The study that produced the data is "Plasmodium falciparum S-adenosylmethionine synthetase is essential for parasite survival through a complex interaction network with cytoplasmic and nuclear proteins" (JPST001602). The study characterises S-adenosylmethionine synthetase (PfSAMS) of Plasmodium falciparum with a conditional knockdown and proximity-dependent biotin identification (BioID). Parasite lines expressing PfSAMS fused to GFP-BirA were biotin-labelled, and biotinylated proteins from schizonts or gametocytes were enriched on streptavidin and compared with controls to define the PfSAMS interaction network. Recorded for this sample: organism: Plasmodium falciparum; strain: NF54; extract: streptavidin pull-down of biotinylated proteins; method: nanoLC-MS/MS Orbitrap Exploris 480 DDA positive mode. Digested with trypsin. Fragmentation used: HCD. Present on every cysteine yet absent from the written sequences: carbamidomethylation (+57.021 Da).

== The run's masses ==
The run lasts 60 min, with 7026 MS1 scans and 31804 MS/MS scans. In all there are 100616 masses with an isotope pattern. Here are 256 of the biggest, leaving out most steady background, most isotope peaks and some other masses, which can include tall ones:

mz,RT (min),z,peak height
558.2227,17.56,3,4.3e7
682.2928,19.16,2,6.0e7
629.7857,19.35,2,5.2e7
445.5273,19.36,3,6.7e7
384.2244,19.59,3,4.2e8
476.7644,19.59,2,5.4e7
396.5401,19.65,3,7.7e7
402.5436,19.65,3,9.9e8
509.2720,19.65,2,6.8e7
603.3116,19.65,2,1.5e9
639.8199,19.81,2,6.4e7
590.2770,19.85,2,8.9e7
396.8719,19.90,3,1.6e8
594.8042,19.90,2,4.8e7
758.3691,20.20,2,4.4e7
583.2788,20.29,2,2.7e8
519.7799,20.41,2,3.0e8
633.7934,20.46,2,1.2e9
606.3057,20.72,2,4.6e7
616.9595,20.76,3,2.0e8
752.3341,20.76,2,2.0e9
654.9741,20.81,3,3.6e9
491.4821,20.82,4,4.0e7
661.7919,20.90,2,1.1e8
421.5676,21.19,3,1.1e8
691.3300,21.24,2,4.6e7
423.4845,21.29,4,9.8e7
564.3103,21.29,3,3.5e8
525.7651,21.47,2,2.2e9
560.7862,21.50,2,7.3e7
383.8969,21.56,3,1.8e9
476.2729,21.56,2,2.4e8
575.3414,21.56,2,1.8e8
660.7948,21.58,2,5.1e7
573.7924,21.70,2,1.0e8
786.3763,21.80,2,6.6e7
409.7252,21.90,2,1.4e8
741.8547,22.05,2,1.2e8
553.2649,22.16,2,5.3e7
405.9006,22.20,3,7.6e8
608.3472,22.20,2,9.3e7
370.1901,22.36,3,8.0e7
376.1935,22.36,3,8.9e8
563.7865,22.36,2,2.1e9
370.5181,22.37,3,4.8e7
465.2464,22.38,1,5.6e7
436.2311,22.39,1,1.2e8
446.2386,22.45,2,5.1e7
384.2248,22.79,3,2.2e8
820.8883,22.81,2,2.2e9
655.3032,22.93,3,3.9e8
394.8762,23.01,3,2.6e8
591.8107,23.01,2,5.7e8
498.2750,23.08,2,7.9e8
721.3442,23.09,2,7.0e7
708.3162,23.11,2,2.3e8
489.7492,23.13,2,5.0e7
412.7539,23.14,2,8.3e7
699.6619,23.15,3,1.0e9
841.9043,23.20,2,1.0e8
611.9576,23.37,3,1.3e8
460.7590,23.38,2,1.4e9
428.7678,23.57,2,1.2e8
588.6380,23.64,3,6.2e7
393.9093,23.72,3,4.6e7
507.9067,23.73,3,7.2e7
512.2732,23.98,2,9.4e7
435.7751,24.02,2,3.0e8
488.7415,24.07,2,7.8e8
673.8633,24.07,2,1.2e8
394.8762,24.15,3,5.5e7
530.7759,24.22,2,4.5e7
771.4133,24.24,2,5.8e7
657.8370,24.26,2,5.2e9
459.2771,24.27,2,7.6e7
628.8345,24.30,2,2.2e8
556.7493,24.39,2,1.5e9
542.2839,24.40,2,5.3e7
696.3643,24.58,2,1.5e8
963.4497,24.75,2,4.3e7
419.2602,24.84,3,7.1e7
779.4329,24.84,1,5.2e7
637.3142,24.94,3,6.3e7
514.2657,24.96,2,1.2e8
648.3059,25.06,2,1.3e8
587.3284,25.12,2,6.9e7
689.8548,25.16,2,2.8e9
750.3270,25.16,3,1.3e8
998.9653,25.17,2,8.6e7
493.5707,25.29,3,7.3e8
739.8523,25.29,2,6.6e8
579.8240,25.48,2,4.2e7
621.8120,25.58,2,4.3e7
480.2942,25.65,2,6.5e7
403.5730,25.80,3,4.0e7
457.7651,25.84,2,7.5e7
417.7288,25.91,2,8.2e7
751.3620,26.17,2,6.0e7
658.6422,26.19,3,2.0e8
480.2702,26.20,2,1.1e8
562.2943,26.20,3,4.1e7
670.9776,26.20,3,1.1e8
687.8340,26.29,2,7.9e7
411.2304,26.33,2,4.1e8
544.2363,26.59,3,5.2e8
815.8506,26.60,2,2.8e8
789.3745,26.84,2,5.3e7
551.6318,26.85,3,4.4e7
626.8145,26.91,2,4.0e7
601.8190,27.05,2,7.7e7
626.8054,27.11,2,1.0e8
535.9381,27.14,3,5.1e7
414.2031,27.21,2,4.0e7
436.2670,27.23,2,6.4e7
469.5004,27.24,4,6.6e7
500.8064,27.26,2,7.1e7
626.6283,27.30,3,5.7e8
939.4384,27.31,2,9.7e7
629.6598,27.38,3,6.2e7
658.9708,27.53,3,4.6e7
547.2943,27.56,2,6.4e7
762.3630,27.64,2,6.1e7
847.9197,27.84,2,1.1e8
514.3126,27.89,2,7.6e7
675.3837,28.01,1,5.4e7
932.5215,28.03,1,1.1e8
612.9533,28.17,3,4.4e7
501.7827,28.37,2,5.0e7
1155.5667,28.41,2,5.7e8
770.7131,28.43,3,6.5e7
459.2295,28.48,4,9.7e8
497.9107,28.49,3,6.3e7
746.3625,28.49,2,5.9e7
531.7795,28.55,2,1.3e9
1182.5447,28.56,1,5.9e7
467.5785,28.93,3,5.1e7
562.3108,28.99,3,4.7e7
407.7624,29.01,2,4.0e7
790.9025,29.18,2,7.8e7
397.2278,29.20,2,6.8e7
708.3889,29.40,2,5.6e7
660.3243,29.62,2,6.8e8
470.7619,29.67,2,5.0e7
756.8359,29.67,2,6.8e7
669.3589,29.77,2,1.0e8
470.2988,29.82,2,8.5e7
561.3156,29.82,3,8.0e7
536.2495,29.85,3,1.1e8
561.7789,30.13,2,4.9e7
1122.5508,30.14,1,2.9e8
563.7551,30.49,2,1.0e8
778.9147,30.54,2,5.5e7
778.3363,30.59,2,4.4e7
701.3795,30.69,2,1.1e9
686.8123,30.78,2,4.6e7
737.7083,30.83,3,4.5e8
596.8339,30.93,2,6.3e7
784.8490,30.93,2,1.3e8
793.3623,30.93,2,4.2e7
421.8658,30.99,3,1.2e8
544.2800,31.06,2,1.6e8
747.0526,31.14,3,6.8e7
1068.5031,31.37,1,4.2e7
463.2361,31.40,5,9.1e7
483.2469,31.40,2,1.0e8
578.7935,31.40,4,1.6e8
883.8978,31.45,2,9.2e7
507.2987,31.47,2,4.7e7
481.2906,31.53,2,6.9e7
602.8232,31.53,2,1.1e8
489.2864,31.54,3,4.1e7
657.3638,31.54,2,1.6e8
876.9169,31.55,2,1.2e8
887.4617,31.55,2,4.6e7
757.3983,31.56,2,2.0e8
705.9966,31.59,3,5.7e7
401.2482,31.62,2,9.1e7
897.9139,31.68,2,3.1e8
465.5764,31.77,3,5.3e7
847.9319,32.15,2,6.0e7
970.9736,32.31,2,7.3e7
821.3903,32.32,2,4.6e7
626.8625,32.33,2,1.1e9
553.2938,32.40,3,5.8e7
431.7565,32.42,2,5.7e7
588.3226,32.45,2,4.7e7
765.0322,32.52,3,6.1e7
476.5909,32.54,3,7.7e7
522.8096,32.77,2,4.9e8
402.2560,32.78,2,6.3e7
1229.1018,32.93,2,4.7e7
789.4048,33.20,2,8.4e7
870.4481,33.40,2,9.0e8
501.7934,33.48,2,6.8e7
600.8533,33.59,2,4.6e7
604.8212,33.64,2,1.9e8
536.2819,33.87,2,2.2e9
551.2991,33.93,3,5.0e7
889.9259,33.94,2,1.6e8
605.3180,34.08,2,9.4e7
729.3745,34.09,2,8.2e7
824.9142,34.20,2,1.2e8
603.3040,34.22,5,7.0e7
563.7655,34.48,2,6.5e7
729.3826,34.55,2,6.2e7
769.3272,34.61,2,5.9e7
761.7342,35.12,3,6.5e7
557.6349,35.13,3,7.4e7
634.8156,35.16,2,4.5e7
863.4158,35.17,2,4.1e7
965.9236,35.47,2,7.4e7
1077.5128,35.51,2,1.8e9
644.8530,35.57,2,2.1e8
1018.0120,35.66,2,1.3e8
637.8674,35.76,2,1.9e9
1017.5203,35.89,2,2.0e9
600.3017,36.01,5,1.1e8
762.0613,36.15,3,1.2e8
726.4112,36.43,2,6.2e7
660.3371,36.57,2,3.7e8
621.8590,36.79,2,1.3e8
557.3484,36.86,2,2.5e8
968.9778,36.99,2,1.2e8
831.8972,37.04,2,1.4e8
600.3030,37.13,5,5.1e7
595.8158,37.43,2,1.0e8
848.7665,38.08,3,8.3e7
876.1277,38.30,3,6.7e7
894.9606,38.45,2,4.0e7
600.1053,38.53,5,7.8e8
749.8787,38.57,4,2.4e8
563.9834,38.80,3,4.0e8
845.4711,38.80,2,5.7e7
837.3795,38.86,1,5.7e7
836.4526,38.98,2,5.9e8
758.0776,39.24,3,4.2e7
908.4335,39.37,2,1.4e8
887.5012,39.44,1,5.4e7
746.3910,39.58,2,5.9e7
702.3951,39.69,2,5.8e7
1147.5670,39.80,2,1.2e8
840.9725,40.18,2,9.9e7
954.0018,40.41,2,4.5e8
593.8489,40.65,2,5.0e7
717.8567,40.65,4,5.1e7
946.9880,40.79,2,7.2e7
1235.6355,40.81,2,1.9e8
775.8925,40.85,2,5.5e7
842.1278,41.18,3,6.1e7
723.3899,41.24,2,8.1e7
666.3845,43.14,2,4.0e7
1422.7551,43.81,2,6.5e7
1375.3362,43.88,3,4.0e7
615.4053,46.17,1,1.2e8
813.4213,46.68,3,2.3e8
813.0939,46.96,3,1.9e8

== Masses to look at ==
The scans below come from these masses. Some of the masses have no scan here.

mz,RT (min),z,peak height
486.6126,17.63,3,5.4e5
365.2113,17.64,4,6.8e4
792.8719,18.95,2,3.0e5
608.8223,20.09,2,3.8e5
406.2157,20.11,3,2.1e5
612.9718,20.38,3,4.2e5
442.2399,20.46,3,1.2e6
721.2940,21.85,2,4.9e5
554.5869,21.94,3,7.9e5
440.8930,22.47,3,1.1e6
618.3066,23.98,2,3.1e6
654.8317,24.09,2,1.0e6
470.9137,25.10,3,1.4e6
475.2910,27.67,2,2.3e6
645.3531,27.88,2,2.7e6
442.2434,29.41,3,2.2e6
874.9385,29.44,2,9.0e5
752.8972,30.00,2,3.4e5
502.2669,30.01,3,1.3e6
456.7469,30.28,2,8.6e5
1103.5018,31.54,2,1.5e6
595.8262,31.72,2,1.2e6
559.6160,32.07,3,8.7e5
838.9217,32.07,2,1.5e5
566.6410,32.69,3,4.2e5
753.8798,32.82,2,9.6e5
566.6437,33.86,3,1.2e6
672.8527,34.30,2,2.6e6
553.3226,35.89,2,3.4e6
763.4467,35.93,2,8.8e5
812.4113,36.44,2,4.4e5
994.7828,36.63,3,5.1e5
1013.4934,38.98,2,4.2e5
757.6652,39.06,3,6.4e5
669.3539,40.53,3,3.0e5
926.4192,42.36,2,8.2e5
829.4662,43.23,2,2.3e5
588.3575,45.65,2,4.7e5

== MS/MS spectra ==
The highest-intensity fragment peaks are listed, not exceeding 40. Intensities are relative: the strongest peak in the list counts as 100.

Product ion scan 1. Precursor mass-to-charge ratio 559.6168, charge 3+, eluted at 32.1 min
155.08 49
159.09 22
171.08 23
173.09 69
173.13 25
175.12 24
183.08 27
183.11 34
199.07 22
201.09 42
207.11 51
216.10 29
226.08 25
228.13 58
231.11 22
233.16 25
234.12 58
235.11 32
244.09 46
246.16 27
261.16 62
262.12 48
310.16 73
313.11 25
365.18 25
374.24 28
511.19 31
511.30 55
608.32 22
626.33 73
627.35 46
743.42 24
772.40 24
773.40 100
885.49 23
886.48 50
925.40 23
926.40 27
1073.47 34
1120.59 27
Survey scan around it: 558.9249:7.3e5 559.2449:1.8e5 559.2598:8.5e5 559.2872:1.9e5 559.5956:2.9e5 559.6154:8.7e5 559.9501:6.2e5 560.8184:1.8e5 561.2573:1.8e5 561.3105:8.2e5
Assignments: 173.09 = a2, 183.08 = b2-H2O, 201.09 = b2, 261.16 = y2, 374.24 = y3, 511.30 = y4, 626.33 = y5, 773.40 = y6, 886.48 = y7, 1120.59 = y9
Sequence: EALNESFLFN(+0.98)HLNK
Assignment confidence: high, 99%
Close rivals: none in contention

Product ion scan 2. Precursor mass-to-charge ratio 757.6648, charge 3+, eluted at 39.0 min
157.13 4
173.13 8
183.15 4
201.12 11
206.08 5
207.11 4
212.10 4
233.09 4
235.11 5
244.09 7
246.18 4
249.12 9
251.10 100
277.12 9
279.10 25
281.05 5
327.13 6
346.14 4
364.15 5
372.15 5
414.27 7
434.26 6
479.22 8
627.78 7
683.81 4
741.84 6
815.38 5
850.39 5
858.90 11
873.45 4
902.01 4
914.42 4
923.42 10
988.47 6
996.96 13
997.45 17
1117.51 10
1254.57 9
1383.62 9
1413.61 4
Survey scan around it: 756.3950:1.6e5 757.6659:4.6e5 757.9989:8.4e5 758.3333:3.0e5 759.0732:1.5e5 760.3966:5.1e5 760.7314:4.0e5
Assignments: 173.13 = TV-CO internal, 201.12 = TV internal, 207.11 = SF-CO internal, 235.11 = SF internal, 246.18 = y2, 249.12 = FE-CO internal, 251.10 = a2, 277.12 = FE internal, 279.10 = b2, 346.14 = FES-H2O internal, 364.15 = FES internal, 434.26 = y4, 627.78 = y10^2, 683.81 = y11-NH3^2, 741.84 = y12^2, 815.38 = y13^2, 850.39 = y14-NH3^2, 858.90 = y14^2, 873.45 = y7, 914.42 = y15-H2O^2, 923.42 = y15^2, 988.47 = y8, 996.96 = y16^2, 1117.51 = y9, 1254.57 = y10, 1383.62 = y11
Sequence: DYFESFVEHEDEYFSTVK
Assignment confidence: high, 99%
Close rivals: none in contention

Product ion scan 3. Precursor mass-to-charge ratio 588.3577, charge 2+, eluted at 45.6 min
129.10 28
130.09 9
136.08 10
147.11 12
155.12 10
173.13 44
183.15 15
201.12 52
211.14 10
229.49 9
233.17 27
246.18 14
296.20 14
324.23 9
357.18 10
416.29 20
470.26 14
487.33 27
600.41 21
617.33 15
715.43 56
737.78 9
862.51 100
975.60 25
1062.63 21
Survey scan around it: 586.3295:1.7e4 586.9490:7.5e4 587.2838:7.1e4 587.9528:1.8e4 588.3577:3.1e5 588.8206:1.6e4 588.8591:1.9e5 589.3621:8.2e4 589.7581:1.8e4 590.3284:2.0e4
Assignments: 129.10 = y1-H2O, 130.09 = y1-NH3, 147.11 = y1, 173.13 = a2, 201.12 = b2, 246.18 = y2, 296.20 = b3-H2O, 357.18 = DIAG internal, 416.29 = y4, 487.33 = y5, 600.41 = y6, 715.43 = y7, 862.51 = y8, 975.60 = y9, 1062.63 = y10
Sequence: LSIFDIAGLVK
Assignment confidence: high, 99%
Close rivals: none in contention

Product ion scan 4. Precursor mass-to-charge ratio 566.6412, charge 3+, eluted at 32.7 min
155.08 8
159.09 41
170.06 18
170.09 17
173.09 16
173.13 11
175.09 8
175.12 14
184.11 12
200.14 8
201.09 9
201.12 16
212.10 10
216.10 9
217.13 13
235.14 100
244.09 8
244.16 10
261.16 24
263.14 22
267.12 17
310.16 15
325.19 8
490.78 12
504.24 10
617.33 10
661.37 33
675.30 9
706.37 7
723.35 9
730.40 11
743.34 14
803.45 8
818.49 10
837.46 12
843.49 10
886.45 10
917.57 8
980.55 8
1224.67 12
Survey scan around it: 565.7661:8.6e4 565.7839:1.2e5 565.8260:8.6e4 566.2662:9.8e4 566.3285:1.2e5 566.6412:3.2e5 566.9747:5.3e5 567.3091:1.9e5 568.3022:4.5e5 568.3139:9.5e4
Assignments: 184.11 = NP-CO internal, 212.10 = NP internal, 216.10 = NE-CO internal, 235.14 = a2, 244.09 = NE internal, 261.16 = y2, 263.14 = b2, 490.78 = y8^2, 504.24 = y4, 617.33 = y5, 661.37 = y11^2, 730.40 = y6, 843.49 = y7, 980.55 = y8, 1224.67 = y10
Sequence: YVNPPFHLIINENK
Assignment confidence: high, 99%
Close rivals: none in contention

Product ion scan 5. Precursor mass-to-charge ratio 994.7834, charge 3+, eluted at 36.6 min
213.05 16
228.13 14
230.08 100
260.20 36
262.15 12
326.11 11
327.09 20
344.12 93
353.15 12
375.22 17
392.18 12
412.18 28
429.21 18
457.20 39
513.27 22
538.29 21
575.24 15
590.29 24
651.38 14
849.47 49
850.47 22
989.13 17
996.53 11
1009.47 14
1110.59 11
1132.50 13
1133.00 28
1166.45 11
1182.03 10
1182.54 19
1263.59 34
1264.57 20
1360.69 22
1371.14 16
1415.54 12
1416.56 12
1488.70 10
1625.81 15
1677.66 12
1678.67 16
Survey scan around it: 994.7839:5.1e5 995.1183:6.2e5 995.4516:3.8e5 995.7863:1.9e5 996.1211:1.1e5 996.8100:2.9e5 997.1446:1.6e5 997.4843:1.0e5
Assignments: 213.05 = b2-NH3, 228.13 = NI internal, 230.08 = b2, 260.20 = y2, 326.11 = b3-H2O, 327.09 = b3-NH3, 344.12 = b3, 375.22 = y3, 392.18 = LYD internal, 429.21 = a4, 457.20 = b4, 538.29 = y4, 651.38 = y5, 849.47 = y7, 996.53 = y8, 1009.47 = y16^2, 1110.59 = y9, 1132.50 = y18^2, 1133.00 = y18^2 13C, 1182.03 = y19^2, 1182.54 = y19^2 13C, 1360.69 = y11, 1625.81 = y13
Sequence: NDNIYVMDNYDHQSYNFPTLYDIK
Assignment confidence: high, 99%
Close rivals: none in contention

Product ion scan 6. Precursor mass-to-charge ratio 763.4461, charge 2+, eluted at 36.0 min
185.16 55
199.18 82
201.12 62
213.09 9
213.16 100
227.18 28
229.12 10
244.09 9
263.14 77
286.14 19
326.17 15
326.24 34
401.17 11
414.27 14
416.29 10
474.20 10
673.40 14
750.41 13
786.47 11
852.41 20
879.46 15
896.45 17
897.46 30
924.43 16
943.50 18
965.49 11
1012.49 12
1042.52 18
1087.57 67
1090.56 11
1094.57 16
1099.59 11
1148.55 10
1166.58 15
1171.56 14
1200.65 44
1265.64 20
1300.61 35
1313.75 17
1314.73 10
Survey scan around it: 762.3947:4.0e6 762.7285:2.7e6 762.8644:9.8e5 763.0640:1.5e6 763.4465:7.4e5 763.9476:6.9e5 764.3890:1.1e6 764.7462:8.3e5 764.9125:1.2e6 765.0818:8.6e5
Assignments: 185.16 = a2, 213.16 = b2, 286.14 = IGD internal, 326.24 = b3, 416.29 = y4, 673.40 = y6, 786.47 = y7, 1087.57 = y10, 1200.65 = y11, 1313.75 = y12
Sequence: VLIIGDEIEQGIVK
Assignment confidence: fairly high, 90%
Close rivals: none in contention

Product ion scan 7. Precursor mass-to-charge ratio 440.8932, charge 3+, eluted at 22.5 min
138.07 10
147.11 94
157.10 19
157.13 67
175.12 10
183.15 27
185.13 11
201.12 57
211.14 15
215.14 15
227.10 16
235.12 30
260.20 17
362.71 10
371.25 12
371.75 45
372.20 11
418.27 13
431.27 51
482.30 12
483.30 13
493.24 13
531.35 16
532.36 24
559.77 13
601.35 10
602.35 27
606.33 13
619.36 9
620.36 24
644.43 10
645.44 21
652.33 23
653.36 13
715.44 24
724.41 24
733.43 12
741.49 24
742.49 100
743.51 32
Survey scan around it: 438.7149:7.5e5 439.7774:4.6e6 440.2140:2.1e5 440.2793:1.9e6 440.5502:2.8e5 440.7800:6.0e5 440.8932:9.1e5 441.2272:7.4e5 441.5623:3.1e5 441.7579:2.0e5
Assignments: 147.11 = y1, 157.13 = a2, 185.13 = b2, 372.20 = y6^2, 493.24 = y4, 559.77 = y9-H2O^2, 606.33 = y5
Sequence: ALETYHLMSQK
Assignment confidence: high, 99%
Close rivals: none in contention
Likely also present: HPIISALK/2 at m/z 439.78, with 235.12 = b2, 260.20 = y2, 418.27 = y4, 531.35 = y5, 619.36 = b6, 644.43 = y6, 741.49 = y7

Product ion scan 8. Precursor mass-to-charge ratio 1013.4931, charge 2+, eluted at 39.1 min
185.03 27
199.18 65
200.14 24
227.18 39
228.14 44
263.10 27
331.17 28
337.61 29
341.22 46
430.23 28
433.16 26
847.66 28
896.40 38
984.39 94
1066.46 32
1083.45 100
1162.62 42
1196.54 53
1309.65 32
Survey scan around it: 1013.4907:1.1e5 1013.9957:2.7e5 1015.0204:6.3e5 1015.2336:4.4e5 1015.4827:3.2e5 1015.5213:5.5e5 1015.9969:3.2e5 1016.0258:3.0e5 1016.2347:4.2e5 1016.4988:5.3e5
Assignments: 199.18 = a2, 200.14 = LN-CO internal, 227.18 = b2, 228.14 = LN internal, 263.10 = FD internal, 341.22 = b3, 984.39 = y8, 1083.45 = y9, 1196.54 = y10, 1309.65 = y11
Sequence: LLNFDNLLVDSDNYDQK
Assignment confidence: fairly high, 90%
Close rivals: none in contention

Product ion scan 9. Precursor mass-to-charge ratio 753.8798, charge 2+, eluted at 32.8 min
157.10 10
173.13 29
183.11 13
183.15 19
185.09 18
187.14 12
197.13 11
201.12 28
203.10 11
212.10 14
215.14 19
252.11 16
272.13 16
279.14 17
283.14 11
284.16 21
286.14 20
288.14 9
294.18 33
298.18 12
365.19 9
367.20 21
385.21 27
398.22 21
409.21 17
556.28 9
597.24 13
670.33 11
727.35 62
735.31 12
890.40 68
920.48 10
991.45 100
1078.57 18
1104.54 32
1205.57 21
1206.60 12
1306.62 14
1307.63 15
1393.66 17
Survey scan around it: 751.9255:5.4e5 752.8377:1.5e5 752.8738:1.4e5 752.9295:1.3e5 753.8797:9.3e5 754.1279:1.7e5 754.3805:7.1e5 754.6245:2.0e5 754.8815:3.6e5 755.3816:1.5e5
Assignments: 173.13 = a2, 183.11 = b2-H2O, 185.09 = TT-H2O internal, 187.14 = TL-CO internal, 197.13 = TL-H2O internal, 201.12 = b2, 203.10 = TT internal, 215.14 = TL internal, 284.16 = b3-H2O, 294.18 = y2, 385.21 = b4-H2O, 409.21 = y3, 556.28 = y4, 670.33 = y5, 727.35 = y6, 890.40 = y7, 991.45 = y8, 1104.54 = y9, 1205.57 = y10, 1306.62 = y11, 1307.63 = y11 13C, 1393.66 = y12
Sequence: ISTTLTYGNFDFK
Assignment confidence: high, 99%
Close rivals: none in contention

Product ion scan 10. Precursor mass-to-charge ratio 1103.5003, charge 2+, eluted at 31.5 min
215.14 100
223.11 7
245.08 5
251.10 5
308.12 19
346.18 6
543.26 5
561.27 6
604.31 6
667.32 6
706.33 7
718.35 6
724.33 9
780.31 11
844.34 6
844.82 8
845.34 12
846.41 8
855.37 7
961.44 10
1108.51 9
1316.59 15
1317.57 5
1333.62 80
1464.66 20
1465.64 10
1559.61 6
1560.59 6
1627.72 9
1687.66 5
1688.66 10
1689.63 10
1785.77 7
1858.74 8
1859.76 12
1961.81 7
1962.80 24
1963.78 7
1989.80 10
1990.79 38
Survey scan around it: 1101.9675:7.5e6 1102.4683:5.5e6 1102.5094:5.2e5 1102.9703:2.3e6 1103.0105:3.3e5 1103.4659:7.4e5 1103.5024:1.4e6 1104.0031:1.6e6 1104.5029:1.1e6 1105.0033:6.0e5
Assignments: 223.11 = a2, 251.10 = b2, 308.12 = b3, 561.27 = b6-H2O, 604.31 = y5, 667.32 = y11^2, 718.35 = y6, 724.33 = b7-H2O, 846.41 = y7, 855.37 = b8-H2O, 961.44 = y8, 1108.51 = y9, 1316.59 = y11-NH3, 1333.62 = y11, 1464.66 = y12, 1627.72 = y13, 1785.77 = y15
Sequence: SYGLGTYMPQFDQNNQTNK
Assignment confidence: high, 99%
Close rivals: none in contention

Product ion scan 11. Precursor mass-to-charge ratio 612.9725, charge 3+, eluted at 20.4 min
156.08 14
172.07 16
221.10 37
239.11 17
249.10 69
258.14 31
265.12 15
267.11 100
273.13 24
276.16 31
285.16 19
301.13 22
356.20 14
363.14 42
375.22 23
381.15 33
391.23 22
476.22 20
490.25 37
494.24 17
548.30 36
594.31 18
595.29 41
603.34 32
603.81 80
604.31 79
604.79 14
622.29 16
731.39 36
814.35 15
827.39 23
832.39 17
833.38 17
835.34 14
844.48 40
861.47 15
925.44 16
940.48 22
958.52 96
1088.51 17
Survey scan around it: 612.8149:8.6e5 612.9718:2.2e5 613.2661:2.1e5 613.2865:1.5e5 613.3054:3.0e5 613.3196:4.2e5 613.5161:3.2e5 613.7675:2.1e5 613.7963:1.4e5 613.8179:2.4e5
Assignments: 731.39 = y12-H2O^2, 861.47 = y7
Sequence: NDQYVNEIHNNHLVK
Assignment confidence: low, 60%
Close rivals: none in contention

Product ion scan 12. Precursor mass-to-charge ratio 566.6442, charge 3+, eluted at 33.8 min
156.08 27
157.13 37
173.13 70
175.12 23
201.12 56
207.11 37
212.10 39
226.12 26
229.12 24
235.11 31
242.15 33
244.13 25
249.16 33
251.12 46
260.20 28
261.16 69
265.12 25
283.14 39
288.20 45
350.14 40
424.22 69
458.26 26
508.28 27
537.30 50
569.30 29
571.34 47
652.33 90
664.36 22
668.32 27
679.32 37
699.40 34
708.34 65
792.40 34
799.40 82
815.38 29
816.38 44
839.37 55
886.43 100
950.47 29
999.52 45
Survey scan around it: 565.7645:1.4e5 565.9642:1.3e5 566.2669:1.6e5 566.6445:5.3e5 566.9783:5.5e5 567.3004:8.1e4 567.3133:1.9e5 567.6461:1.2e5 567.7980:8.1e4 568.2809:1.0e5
Assignments: 244.13 = y2-NH3, 261.16 = y2, 350.14 = SFD internal, 424.22 = y3, 458.26 = b4, 537.30 = y4, 571.34 = b5, 652.33 = y5, 699.40 = b6, 799.40 = y6, 886.43 = y7, 999.52 = y8
Sequence: LKDTLQLSFDLYNK
Assignment confidence: high, 99%
Close rivals: none in contention

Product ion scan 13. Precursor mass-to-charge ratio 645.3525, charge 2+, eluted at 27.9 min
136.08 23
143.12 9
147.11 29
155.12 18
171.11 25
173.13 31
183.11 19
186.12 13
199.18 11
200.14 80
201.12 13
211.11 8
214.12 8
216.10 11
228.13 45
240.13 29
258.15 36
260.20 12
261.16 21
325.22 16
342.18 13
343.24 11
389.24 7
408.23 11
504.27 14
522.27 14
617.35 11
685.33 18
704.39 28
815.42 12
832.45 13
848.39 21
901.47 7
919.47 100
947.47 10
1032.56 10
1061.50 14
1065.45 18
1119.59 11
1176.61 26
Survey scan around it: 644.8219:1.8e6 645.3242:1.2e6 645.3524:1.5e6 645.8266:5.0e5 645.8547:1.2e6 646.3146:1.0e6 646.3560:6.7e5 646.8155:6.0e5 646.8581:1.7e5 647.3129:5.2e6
Assignments: 143.12 = a2, 147.11 = y1, 171.11 = b2, 173.13 = SI-CO internal, 183.11 = SI-H2O internal, 201.12 = SI internal, 216.10 = SQ internal, 240.13 = b3-H2O, 258.15 = b3, 260.20 = y2, 389.24 = y3, 504.27 = y4, 617.35 = y5, 704.39 = y6, 815.42 = y7-NH3, 832.45 = y7, 901.47 = b9, 919.47 = y8, 1032.56 = y9, 1119.59 = y10, 1176.61 = y11
Sequence: LGSISQSIDEIK
Assignment confidence: high, 99%
Close rivals: none in contention

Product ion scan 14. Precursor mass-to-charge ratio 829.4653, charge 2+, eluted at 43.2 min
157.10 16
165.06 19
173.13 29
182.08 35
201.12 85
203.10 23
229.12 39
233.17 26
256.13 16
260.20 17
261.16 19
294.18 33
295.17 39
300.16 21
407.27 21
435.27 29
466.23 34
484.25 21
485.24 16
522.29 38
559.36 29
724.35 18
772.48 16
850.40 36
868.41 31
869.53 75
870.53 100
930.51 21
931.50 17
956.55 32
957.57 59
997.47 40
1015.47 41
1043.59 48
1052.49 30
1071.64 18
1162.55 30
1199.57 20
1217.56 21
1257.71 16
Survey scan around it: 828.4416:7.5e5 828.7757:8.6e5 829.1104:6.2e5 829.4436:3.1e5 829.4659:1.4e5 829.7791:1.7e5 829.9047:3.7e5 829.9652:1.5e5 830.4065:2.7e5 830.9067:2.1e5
Assignments: 201.12 = a2, 229.12 = b2, 260.20 = y2, 300.16 = b3, 484.25 = b5-H2O, 522.29 = y8^2, 559.36 = y4, 930.51 = y7, 1043.59 = y8, 1257.71 = y10
Sequence: DIATTILNEQWIIK
Assignment confidence: high, 99%
Close rivals: none in contention

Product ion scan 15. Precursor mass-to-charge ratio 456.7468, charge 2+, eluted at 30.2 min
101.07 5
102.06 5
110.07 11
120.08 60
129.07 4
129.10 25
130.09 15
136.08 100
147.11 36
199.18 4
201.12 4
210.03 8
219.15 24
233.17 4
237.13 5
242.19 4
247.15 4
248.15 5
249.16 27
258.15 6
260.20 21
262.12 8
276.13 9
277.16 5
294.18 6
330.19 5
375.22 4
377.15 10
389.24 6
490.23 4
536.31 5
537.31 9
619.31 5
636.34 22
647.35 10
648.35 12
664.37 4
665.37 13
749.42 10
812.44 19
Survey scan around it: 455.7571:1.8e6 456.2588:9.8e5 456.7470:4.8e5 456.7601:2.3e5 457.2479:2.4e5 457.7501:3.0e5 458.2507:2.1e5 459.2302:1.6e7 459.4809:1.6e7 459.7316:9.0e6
Assignments: 120.08 = F immonium, 129.10 = y1-H2O, 130.09 = y1-NH3, 136.08 = Y immonium, 147.11 = y1, 242.19 = y2-H2O, 249.16 = a2, 260.20 = y2, 262.12 = NF internal, 277.16 = b2, 375.22 = y3, 377.15 = NFD internal, 490.23 = LNFD internal, 619.31 = y5-NH3, 636.34 = y5, 749.42 = y6
Sequence: YLNFDLK
Assignment confidence: high, 99%
Close rivals: none in contention

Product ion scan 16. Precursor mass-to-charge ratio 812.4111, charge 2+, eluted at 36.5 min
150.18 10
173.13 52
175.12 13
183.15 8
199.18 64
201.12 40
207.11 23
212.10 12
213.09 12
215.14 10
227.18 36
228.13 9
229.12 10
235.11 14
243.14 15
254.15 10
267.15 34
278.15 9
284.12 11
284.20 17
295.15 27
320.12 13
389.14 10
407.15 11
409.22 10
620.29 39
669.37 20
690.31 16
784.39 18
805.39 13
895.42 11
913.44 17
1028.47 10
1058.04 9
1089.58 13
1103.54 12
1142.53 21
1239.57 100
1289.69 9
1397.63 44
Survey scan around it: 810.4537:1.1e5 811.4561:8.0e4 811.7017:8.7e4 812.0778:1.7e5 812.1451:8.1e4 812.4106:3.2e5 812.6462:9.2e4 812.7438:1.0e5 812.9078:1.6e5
Assignments: 173.13 = LS-CO internal, 175.12 = y1, 199.18 = a2, 201.12 = LS internal, 207.11 = SF-CO internal, 212.10 = PN internal, 227.18 = b2, 235.11 = SF internal, 284.20 = b3, 409.22 = y3, 620.29 = y10^2, 669.37 = y5, 690.31 = y12-H2O^2, 784.39 = y6, 913.44 = y7, 1028.47 = y8, 1142.53 = y9, 1239.57 = y10, 1397.63 = y12
Sequence: ILGTPNDEDFLSFR
Assignment confidence: fairly high, 90%
Close rivals: none in contention

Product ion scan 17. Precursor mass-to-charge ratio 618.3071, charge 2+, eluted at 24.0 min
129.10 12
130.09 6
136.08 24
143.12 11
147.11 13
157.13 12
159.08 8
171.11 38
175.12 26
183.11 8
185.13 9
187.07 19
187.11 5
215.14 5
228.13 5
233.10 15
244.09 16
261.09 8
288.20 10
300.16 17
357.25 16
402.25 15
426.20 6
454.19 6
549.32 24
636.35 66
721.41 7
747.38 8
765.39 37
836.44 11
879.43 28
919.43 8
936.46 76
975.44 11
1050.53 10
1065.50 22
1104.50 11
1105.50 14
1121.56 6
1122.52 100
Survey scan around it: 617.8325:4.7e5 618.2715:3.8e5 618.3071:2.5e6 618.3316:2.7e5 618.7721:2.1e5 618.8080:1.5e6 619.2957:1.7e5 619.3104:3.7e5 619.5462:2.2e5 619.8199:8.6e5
Assignments: 143.12 = a2, 159.08 = GE-CO internal, 171.11 = b2, 175.12 = y1, 187.07 = GE internal, 228.13 = NI internal, 244.09 = NE internal, 288.20 = y2, 300.16 = b3, 402.25 = y3, 454.19 = b5-NH3, 549.32 = y4, 636.35 = y5, 747.38 = y6-H2O, 765.39 = y6, 879.43 = y7, 919.43 = y8-NH3, 936.46 = y8, 1065.50 = y9, 1104.50 = y10-H2O, 1105.50 = y10-NH3, 1122.52 = y10
Sequence: IGEGNESFNIR
Assignment confidence: high, 99%
Close rivals: none in contention

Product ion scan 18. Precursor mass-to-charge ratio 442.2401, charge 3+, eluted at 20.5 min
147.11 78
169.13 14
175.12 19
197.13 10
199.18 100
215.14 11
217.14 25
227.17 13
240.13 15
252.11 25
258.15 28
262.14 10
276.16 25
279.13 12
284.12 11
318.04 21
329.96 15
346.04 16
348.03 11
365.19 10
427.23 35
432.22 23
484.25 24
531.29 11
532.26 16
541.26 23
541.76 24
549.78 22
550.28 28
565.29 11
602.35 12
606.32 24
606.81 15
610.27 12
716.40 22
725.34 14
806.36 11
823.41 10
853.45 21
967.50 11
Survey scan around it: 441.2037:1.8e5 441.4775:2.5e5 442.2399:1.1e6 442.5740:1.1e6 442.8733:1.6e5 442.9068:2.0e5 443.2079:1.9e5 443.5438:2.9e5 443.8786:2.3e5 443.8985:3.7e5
Assignments: 147.11 = y1, 199.18 = a2, 227.17 = b2, 252.11 = NH internal, 258.15 = y2-H2O, 276.16 = y2, 365.19 = HNI internal, 427.23 = y7^2, 484.25 = y8^2, 541.26 = y9-NH3^2, 549.78 = y9^2, 550.28 = y9^2 13C, 602.35 = y5, 606.32 = y10^2, 716.40 = y6, 853.45 = y7, 967.50 = y8
Sequence: IIMNHNINVEK
Assignment confidence: high, 99%
Close rivals: none in contention

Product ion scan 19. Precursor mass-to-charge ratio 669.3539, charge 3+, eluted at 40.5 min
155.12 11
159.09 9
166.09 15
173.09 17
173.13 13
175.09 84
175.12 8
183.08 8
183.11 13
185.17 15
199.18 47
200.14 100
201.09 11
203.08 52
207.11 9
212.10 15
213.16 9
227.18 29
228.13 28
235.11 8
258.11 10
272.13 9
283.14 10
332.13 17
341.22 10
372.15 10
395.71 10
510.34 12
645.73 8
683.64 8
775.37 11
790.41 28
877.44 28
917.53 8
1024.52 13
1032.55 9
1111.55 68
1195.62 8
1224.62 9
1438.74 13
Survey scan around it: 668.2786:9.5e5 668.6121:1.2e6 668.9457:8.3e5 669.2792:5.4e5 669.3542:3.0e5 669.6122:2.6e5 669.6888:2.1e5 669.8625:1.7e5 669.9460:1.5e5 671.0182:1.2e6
Assignments: 200.14 = a2, 228.13 = b2, 341.22 = b3, 372.15 = QNE internal, 510.34 = y4, 775.37 = y12-NH3^2, 917.53 = y7, 1032.55 = y8, 1195.62 = y9
Sequence: NILVQNEYDYMLHLIK
Assignment confidence: fairly high, 90%
Close rivals: none in contention

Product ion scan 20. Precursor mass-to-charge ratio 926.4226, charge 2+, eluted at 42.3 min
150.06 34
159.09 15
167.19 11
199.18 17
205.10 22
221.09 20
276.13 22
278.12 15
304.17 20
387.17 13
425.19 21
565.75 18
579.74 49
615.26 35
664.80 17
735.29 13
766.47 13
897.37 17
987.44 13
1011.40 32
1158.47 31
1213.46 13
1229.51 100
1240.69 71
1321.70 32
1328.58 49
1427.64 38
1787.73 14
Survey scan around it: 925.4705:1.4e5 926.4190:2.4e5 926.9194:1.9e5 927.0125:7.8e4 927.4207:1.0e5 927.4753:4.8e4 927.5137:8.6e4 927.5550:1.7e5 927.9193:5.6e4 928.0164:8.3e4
Assignments: 150.06 = y1, 205.10 = FG internal, 221.09 = y2, 276.13 = FGA internal, 278.12 = y3, 304.17 = VFG internal, 425.19 = y4, 579.74 = b10^2, 615.26 = b11^2, 664.80 = b12^2, 897.37 = b8, 1011.40 = b9, 1158.47 = b10, 1229.51 = b11, 1328.58 = b12, 1427.64 = b13
Sequence: DVLDHSDDNFAVVFGAM
Assignment confidence: fairly high, 90%
Close rivals: none in contention

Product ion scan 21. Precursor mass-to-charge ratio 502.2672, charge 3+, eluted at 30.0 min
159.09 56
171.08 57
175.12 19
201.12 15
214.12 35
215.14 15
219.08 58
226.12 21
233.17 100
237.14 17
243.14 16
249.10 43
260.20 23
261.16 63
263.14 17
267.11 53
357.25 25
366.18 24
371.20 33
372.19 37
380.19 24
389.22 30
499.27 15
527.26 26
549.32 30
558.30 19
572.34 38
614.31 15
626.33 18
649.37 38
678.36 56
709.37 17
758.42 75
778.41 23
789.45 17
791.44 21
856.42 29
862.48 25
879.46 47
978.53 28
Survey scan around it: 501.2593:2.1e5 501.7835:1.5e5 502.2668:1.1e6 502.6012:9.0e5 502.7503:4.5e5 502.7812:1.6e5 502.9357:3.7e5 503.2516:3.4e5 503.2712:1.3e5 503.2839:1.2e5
Assignments: 233.17 = a2, 261.16 = b2, 366.18 = EHV internal, 371.20 = y3-H2O, 380.19 = IEH internal, 389.22 = y3, 499.27 = a4, 527.26 = b4, 558.30 = y9^2, 614.31 = b10-NH3^2, 626.33 = b5, 649.37 = y5, 709.37 = b6-H2O, 778.41 = y6, 856.42 = b7, 879.46 = y7, 978.53 = y8
Sequence: FIEHVTEFLQNK
Assignment confidence: high, 99%
Close rivals: none in contention

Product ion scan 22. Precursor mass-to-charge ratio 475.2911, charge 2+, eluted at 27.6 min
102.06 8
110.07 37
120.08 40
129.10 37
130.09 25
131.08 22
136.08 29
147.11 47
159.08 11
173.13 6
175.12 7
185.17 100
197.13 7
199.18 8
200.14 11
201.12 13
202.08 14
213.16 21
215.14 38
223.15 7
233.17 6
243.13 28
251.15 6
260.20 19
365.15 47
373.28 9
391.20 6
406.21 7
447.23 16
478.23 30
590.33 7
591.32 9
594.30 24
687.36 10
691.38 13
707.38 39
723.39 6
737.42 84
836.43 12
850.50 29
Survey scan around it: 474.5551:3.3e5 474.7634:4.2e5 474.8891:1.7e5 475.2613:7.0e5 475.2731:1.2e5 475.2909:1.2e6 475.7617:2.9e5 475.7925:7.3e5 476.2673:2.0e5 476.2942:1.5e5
Assignments: 129.10 = y1-H2O, 130.09 = y1-NH3, 136.08 = Y immonium, 147.11 = y1, 173.13 = LS-CO internal, 185.17 = a2, 201.12 = LS internal, 202.08 = SN internal, 213.16 = b2, 260.20 = y2, 365.15 = SNY internal, 373.28 = y3, 391.20 = NYL internal, 478.23 = LSNY internal, 737.42 = y6, 850.50 = y7
Sequence: VLSNYLIK
Assignment confidence: high, 99%
Close rivals: none in contention

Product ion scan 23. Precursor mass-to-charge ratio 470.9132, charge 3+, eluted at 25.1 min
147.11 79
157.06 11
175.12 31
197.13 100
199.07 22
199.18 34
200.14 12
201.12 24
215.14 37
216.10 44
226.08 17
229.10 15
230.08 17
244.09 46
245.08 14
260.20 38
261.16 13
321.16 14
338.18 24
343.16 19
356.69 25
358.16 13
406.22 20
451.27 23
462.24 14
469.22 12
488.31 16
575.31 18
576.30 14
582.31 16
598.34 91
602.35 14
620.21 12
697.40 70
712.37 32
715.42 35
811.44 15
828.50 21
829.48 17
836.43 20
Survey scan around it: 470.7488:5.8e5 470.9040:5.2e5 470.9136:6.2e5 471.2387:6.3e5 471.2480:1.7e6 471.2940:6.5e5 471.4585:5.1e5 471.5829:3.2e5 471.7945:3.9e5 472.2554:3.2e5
Assignments: 147.11 = y1, 215.14 = a2, 261.16 = y2, 356.69 = y6^2, 358.16 = IED internal, 406.22 = y7^2, 462.24 = y4, 575.31 = y5, 576.30 = y10-NH3^2, 712.37 = y6, 811.44 = y7, 836.43 = b7
Sequence: EIEDIVHINSNK
Assignment confidence: high, 99%
Close rivals: none in contention

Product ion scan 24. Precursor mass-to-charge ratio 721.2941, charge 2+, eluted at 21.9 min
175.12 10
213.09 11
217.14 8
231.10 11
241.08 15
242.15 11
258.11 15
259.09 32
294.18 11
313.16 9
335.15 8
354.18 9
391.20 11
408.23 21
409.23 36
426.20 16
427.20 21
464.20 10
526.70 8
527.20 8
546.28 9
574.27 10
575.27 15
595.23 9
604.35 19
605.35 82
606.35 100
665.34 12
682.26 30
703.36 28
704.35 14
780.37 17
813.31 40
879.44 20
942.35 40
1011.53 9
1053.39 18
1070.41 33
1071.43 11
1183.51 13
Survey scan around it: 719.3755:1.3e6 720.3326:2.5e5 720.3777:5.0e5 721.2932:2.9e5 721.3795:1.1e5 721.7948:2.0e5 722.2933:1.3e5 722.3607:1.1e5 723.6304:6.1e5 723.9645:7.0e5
Assignments: 175.12 = y1, 231.10 = a2, 241.08 = b2-H2O, 259.09 = b2, 335.15 = y2, 464.20 = y3, 526.70 = y8-H2O^2, 527.20 = y8-H2O^2 13C, 595.23 = y4, 682.26 = y5, 813.31 = y6, 942.35 = y7, 1053.39 = y8-NH3, 1070.41 = y8
Sequence: EEIQEMSMECR
Assignment confidence: high, 99%
Close rivals: none in contention

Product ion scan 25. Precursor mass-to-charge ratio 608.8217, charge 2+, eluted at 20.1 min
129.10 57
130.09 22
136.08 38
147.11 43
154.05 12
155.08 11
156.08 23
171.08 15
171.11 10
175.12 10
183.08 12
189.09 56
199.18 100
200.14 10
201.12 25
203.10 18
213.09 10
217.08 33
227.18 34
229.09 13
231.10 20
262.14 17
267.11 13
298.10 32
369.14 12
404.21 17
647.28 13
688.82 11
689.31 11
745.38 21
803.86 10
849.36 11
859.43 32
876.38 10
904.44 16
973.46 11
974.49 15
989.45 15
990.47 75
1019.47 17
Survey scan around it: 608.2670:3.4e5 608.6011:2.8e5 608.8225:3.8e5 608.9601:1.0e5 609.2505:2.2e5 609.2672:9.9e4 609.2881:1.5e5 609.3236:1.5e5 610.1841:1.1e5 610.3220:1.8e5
Assignments: 129.10 = y1-H2O, 130.09 = y1-NH3, 147.11 = y1, 199.18 = a2, 227.18 = b2, 404.21 = y3, 745.38 = y6, 859.43 = y7, 990.47 = y8
Sequence: IIMNNNIQEK
Assignment confidence: high, 99%
Close rivals: none in contention

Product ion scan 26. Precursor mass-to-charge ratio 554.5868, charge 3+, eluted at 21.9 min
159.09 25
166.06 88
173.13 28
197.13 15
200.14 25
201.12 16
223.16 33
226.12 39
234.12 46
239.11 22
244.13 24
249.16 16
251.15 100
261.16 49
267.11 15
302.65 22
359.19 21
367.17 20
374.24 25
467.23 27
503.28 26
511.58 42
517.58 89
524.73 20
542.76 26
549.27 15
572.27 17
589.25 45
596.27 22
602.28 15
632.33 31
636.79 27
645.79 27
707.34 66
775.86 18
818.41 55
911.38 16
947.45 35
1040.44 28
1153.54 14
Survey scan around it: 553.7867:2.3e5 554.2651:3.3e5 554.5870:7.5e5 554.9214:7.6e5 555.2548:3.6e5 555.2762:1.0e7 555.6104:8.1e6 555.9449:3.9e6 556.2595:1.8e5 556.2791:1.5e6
Assignments: 374.24 = y3, 503.28 = y4
Sequence: NEDSSNIHFDENIK
Assignment confidence: low, 60%
Close rivals: none in contention

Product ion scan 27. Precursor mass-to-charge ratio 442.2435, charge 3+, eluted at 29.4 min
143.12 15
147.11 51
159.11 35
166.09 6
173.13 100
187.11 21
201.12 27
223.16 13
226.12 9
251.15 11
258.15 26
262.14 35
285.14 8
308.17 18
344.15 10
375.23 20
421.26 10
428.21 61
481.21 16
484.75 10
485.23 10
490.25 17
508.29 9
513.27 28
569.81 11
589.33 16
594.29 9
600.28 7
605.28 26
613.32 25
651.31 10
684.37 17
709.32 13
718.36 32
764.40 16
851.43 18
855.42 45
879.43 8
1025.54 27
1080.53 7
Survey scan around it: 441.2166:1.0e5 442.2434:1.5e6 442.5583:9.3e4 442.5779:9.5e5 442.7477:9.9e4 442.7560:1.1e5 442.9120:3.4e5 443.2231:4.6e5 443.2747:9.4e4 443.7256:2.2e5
Assignments: 147.11 = y1, 159.11 = a2, 173.13 = SI-CO internal, 187.11 = b2, 201.12 = SI internal, 223.16 = IH-CO internal, 251.15 = IH internal, 258.15 = SIG internal, 262.14 = y2, 308.17 = GIH internal, 344.15 = IDD internal, 375.23 = y3, 421.26 = IGIH internal, 428.21 = y7^2, 481.21 = HIDD internal, 484.75 = y8^2, 490.25 = y4, 513.27 = y9^2, 569.81 = y10^2, 605.28 = y5, 613.32 = y11^2, 718.36 = y6, 855.42 = y7, 1025.54 = y9
Sequence: VSIGIHIDDIDK
Assignment confidence: high, 99%
Close rivals: none in contention

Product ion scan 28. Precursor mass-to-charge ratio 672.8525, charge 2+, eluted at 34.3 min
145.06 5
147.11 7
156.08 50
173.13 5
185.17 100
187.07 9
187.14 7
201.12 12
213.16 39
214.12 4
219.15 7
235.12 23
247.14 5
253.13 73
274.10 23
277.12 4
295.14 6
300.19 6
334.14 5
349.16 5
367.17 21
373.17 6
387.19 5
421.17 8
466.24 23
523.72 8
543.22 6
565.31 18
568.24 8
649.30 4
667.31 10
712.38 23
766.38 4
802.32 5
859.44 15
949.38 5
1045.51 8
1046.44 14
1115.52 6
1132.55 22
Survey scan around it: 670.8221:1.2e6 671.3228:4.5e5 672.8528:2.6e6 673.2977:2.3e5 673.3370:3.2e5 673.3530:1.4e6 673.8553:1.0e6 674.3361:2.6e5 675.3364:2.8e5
Assignments: nothing assigned
Sequence: not identified

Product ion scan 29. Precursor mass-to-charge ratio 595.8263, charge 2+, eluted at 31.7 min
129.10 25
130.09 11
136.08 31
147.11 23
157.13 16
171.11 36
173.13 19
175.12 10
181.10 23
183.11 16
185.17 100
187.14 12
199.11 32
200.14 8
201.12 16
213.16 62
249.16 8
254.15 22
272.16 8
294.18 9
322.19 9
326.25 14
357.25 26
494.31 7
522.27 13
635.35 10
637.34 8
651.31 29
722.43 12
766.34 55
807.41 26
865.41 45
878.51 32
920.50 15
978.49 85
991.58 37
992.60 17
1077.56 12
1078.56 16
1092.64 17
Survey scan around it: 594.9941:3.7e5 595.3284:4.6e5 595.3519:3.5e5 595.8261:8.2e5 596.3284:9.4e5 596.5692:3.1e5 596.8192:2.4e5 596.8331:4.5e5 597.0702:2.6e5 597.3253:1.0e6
Assignments: nothing assigned
Sequence: unassigned

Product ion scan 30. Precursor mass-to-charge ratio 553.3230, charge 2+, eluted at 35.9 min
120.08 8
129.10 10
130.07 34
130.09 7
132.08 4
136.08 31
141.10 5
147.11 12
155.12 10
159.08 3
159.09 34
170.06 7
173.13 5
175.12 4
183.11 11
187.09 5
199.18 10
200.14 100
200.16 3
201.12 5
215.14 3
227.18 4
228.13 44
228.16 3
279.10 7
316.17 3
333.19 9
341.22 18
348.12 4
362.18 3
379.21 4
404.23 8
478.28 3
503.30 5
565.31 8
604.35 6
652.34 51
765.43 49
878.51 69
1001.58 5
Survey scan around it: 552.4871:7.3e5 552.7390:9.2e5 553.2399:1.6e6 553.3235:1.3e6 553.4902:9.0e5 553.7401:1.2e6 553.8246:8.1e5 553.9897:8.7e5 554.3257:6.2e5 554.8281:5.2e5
Assignments: 120.08 = F immonium, 173.13 = IS-CO internal, 175.12 = y1, 183.11 = IS-H2O internal, 199.18 = IL-CO internal, 200.14 = a2, 201.12 = IS internal, 227.18 = IL internal, 228.13 = b2, 341.22 = b3, 362.18 = y3-NH3, 379.21 = y3, 478.28 = y4, 565.31 = y5, 652.34 = y6, 765.43 = y7, 878.51 = y8
Sequence: NILISSVFGR
Assignment confidence: high, 99%
Close rivals: none in contention

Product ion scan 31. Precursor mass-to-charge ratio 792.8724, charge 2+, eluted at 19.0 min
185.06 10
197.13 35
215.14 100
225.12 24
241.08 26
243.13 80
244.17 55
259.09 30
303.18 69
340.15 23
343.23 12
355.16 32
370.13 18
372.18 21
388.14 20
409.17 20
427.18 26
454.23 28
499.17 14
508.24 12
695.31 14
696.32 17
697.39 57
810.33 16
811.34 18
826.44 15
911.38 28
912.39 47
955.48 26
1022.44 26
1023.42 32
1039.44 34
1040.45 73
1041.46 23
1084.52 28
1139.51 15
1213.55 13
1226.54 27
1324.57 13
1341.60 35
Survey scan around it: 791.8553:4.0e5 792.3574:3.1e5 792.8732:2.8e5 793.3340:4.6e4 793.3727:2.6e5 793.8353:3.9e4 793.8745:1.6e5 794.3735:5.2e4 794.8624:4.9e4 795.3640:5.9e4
Assignments: 215.14 = a2, 225.12 = b2-H2O, 243.13 = b2, 244.17 = y2, 343.23 = y3, 355.16 = PEQ internal, 370.13 = EEE-H2O internal, 372.18 = b3, 388.14 = EEE internal, 454.23 = PEQV internal, 697.39 = y6, 826.44 = y7, 955.48 = y8, 1084.52 = y9, 1213.55 = y10, 1324.57 = b11-NH3
Sequence: IEEEEEEPEQVPK
Assignment confidence: high, 99%
Close rivals: none in contention

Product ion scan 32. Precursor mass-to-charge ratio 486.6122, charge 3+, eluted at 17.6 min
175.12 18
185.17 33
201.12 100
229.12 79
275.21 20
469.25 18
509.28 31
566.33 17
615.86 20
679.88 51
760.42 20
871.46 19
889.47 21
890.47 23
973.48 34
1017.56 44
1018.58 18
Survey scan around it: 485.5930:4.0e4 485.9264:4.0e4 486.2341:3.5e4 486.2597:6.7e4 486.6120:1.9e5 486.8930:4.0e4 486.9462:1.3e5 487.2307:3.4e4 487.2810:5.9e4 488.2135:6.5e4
Assignments: 201.12 = a2, 229.12 = b2, 275.21 = y2, 509.28 = y8^2, 679.88 = y11^2, 760.42 = y6, 871.46 = y7-H2O, 889.47 = y7, 890.47 = y7 13C, 1017.56 = y8
Sequence: VEVIKEEENIKK
Assignment confidence: high, 99%
Close rivals: none in contention

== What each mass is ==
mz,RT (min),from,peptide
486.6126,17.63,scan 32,VEVIKEEENIKK
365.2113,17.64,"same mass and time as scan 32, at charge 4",VEVIKEEENIKK
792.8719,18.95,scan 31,IEEEEEEPEQVPK
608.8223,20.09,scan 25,IIMNNNIQEK
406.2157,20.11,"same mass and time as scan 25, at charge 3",IIMNNNIQEK
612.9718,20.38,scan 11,NDQYVNEIHNNHLVK (uncertain)
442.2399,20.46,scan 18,IIMNHNINVEK
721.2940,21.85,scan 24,EEIQEMSMECR
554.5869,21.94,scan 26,NEDSSNIHFDENIK (uncertain)
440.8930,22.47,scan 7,ALETYHLMSQK
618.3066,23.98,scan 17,IGEGNESFNIR
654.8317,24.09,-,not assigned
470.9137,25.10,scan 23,EIEDIVHINSNK
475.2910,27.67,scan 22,VLSNYLIK
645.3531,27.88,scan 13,LGSISQSIDEIK
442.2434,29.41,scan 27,VSIGIHIDDIDK
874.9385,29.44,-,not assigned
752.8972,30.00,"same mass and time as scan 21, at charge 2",FIEHVTEFLQNK
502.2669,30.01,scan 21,FIEHVTEFLQNK
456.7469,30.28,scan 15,YLNFDLK
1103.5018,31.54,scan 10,SYGLGTYMPQFDQNNQTNK
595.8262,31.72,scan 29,not assigned
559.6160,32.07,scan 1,EALNESFLFN(+0.98)HLNK
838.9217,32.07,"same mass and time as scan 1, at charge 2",EALNESFLFN(+0.98)HLNK
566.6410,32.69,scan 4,YVNPPFHLIINENK
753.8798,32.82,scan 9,ISTTLTYGNFDFK
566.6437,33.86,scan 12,LKDTLQLSFDLYNK
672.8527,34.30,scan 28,not assigned
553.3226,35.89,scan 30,NILISSVFGR
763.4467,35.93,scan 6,VLIIGDEIEQGIVK
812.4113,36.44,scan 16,ILGTPNDEDFLSFR
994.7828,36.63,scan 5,NDNIYVMDNYDHQSYNFPTLYDIK
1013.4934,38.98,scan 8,LLNFDNLLVDSDNYDQK
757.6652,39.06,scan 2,DYFESFVEHEDEYFSTVK
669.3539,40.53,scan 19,NILVQNEYDYMLHLIK
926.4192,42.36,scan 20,DVLDHSDDNFAVVFGAM
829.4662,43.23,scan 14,DIATTILNEQWIIK
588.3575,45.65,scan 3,LSIFDIAGLVK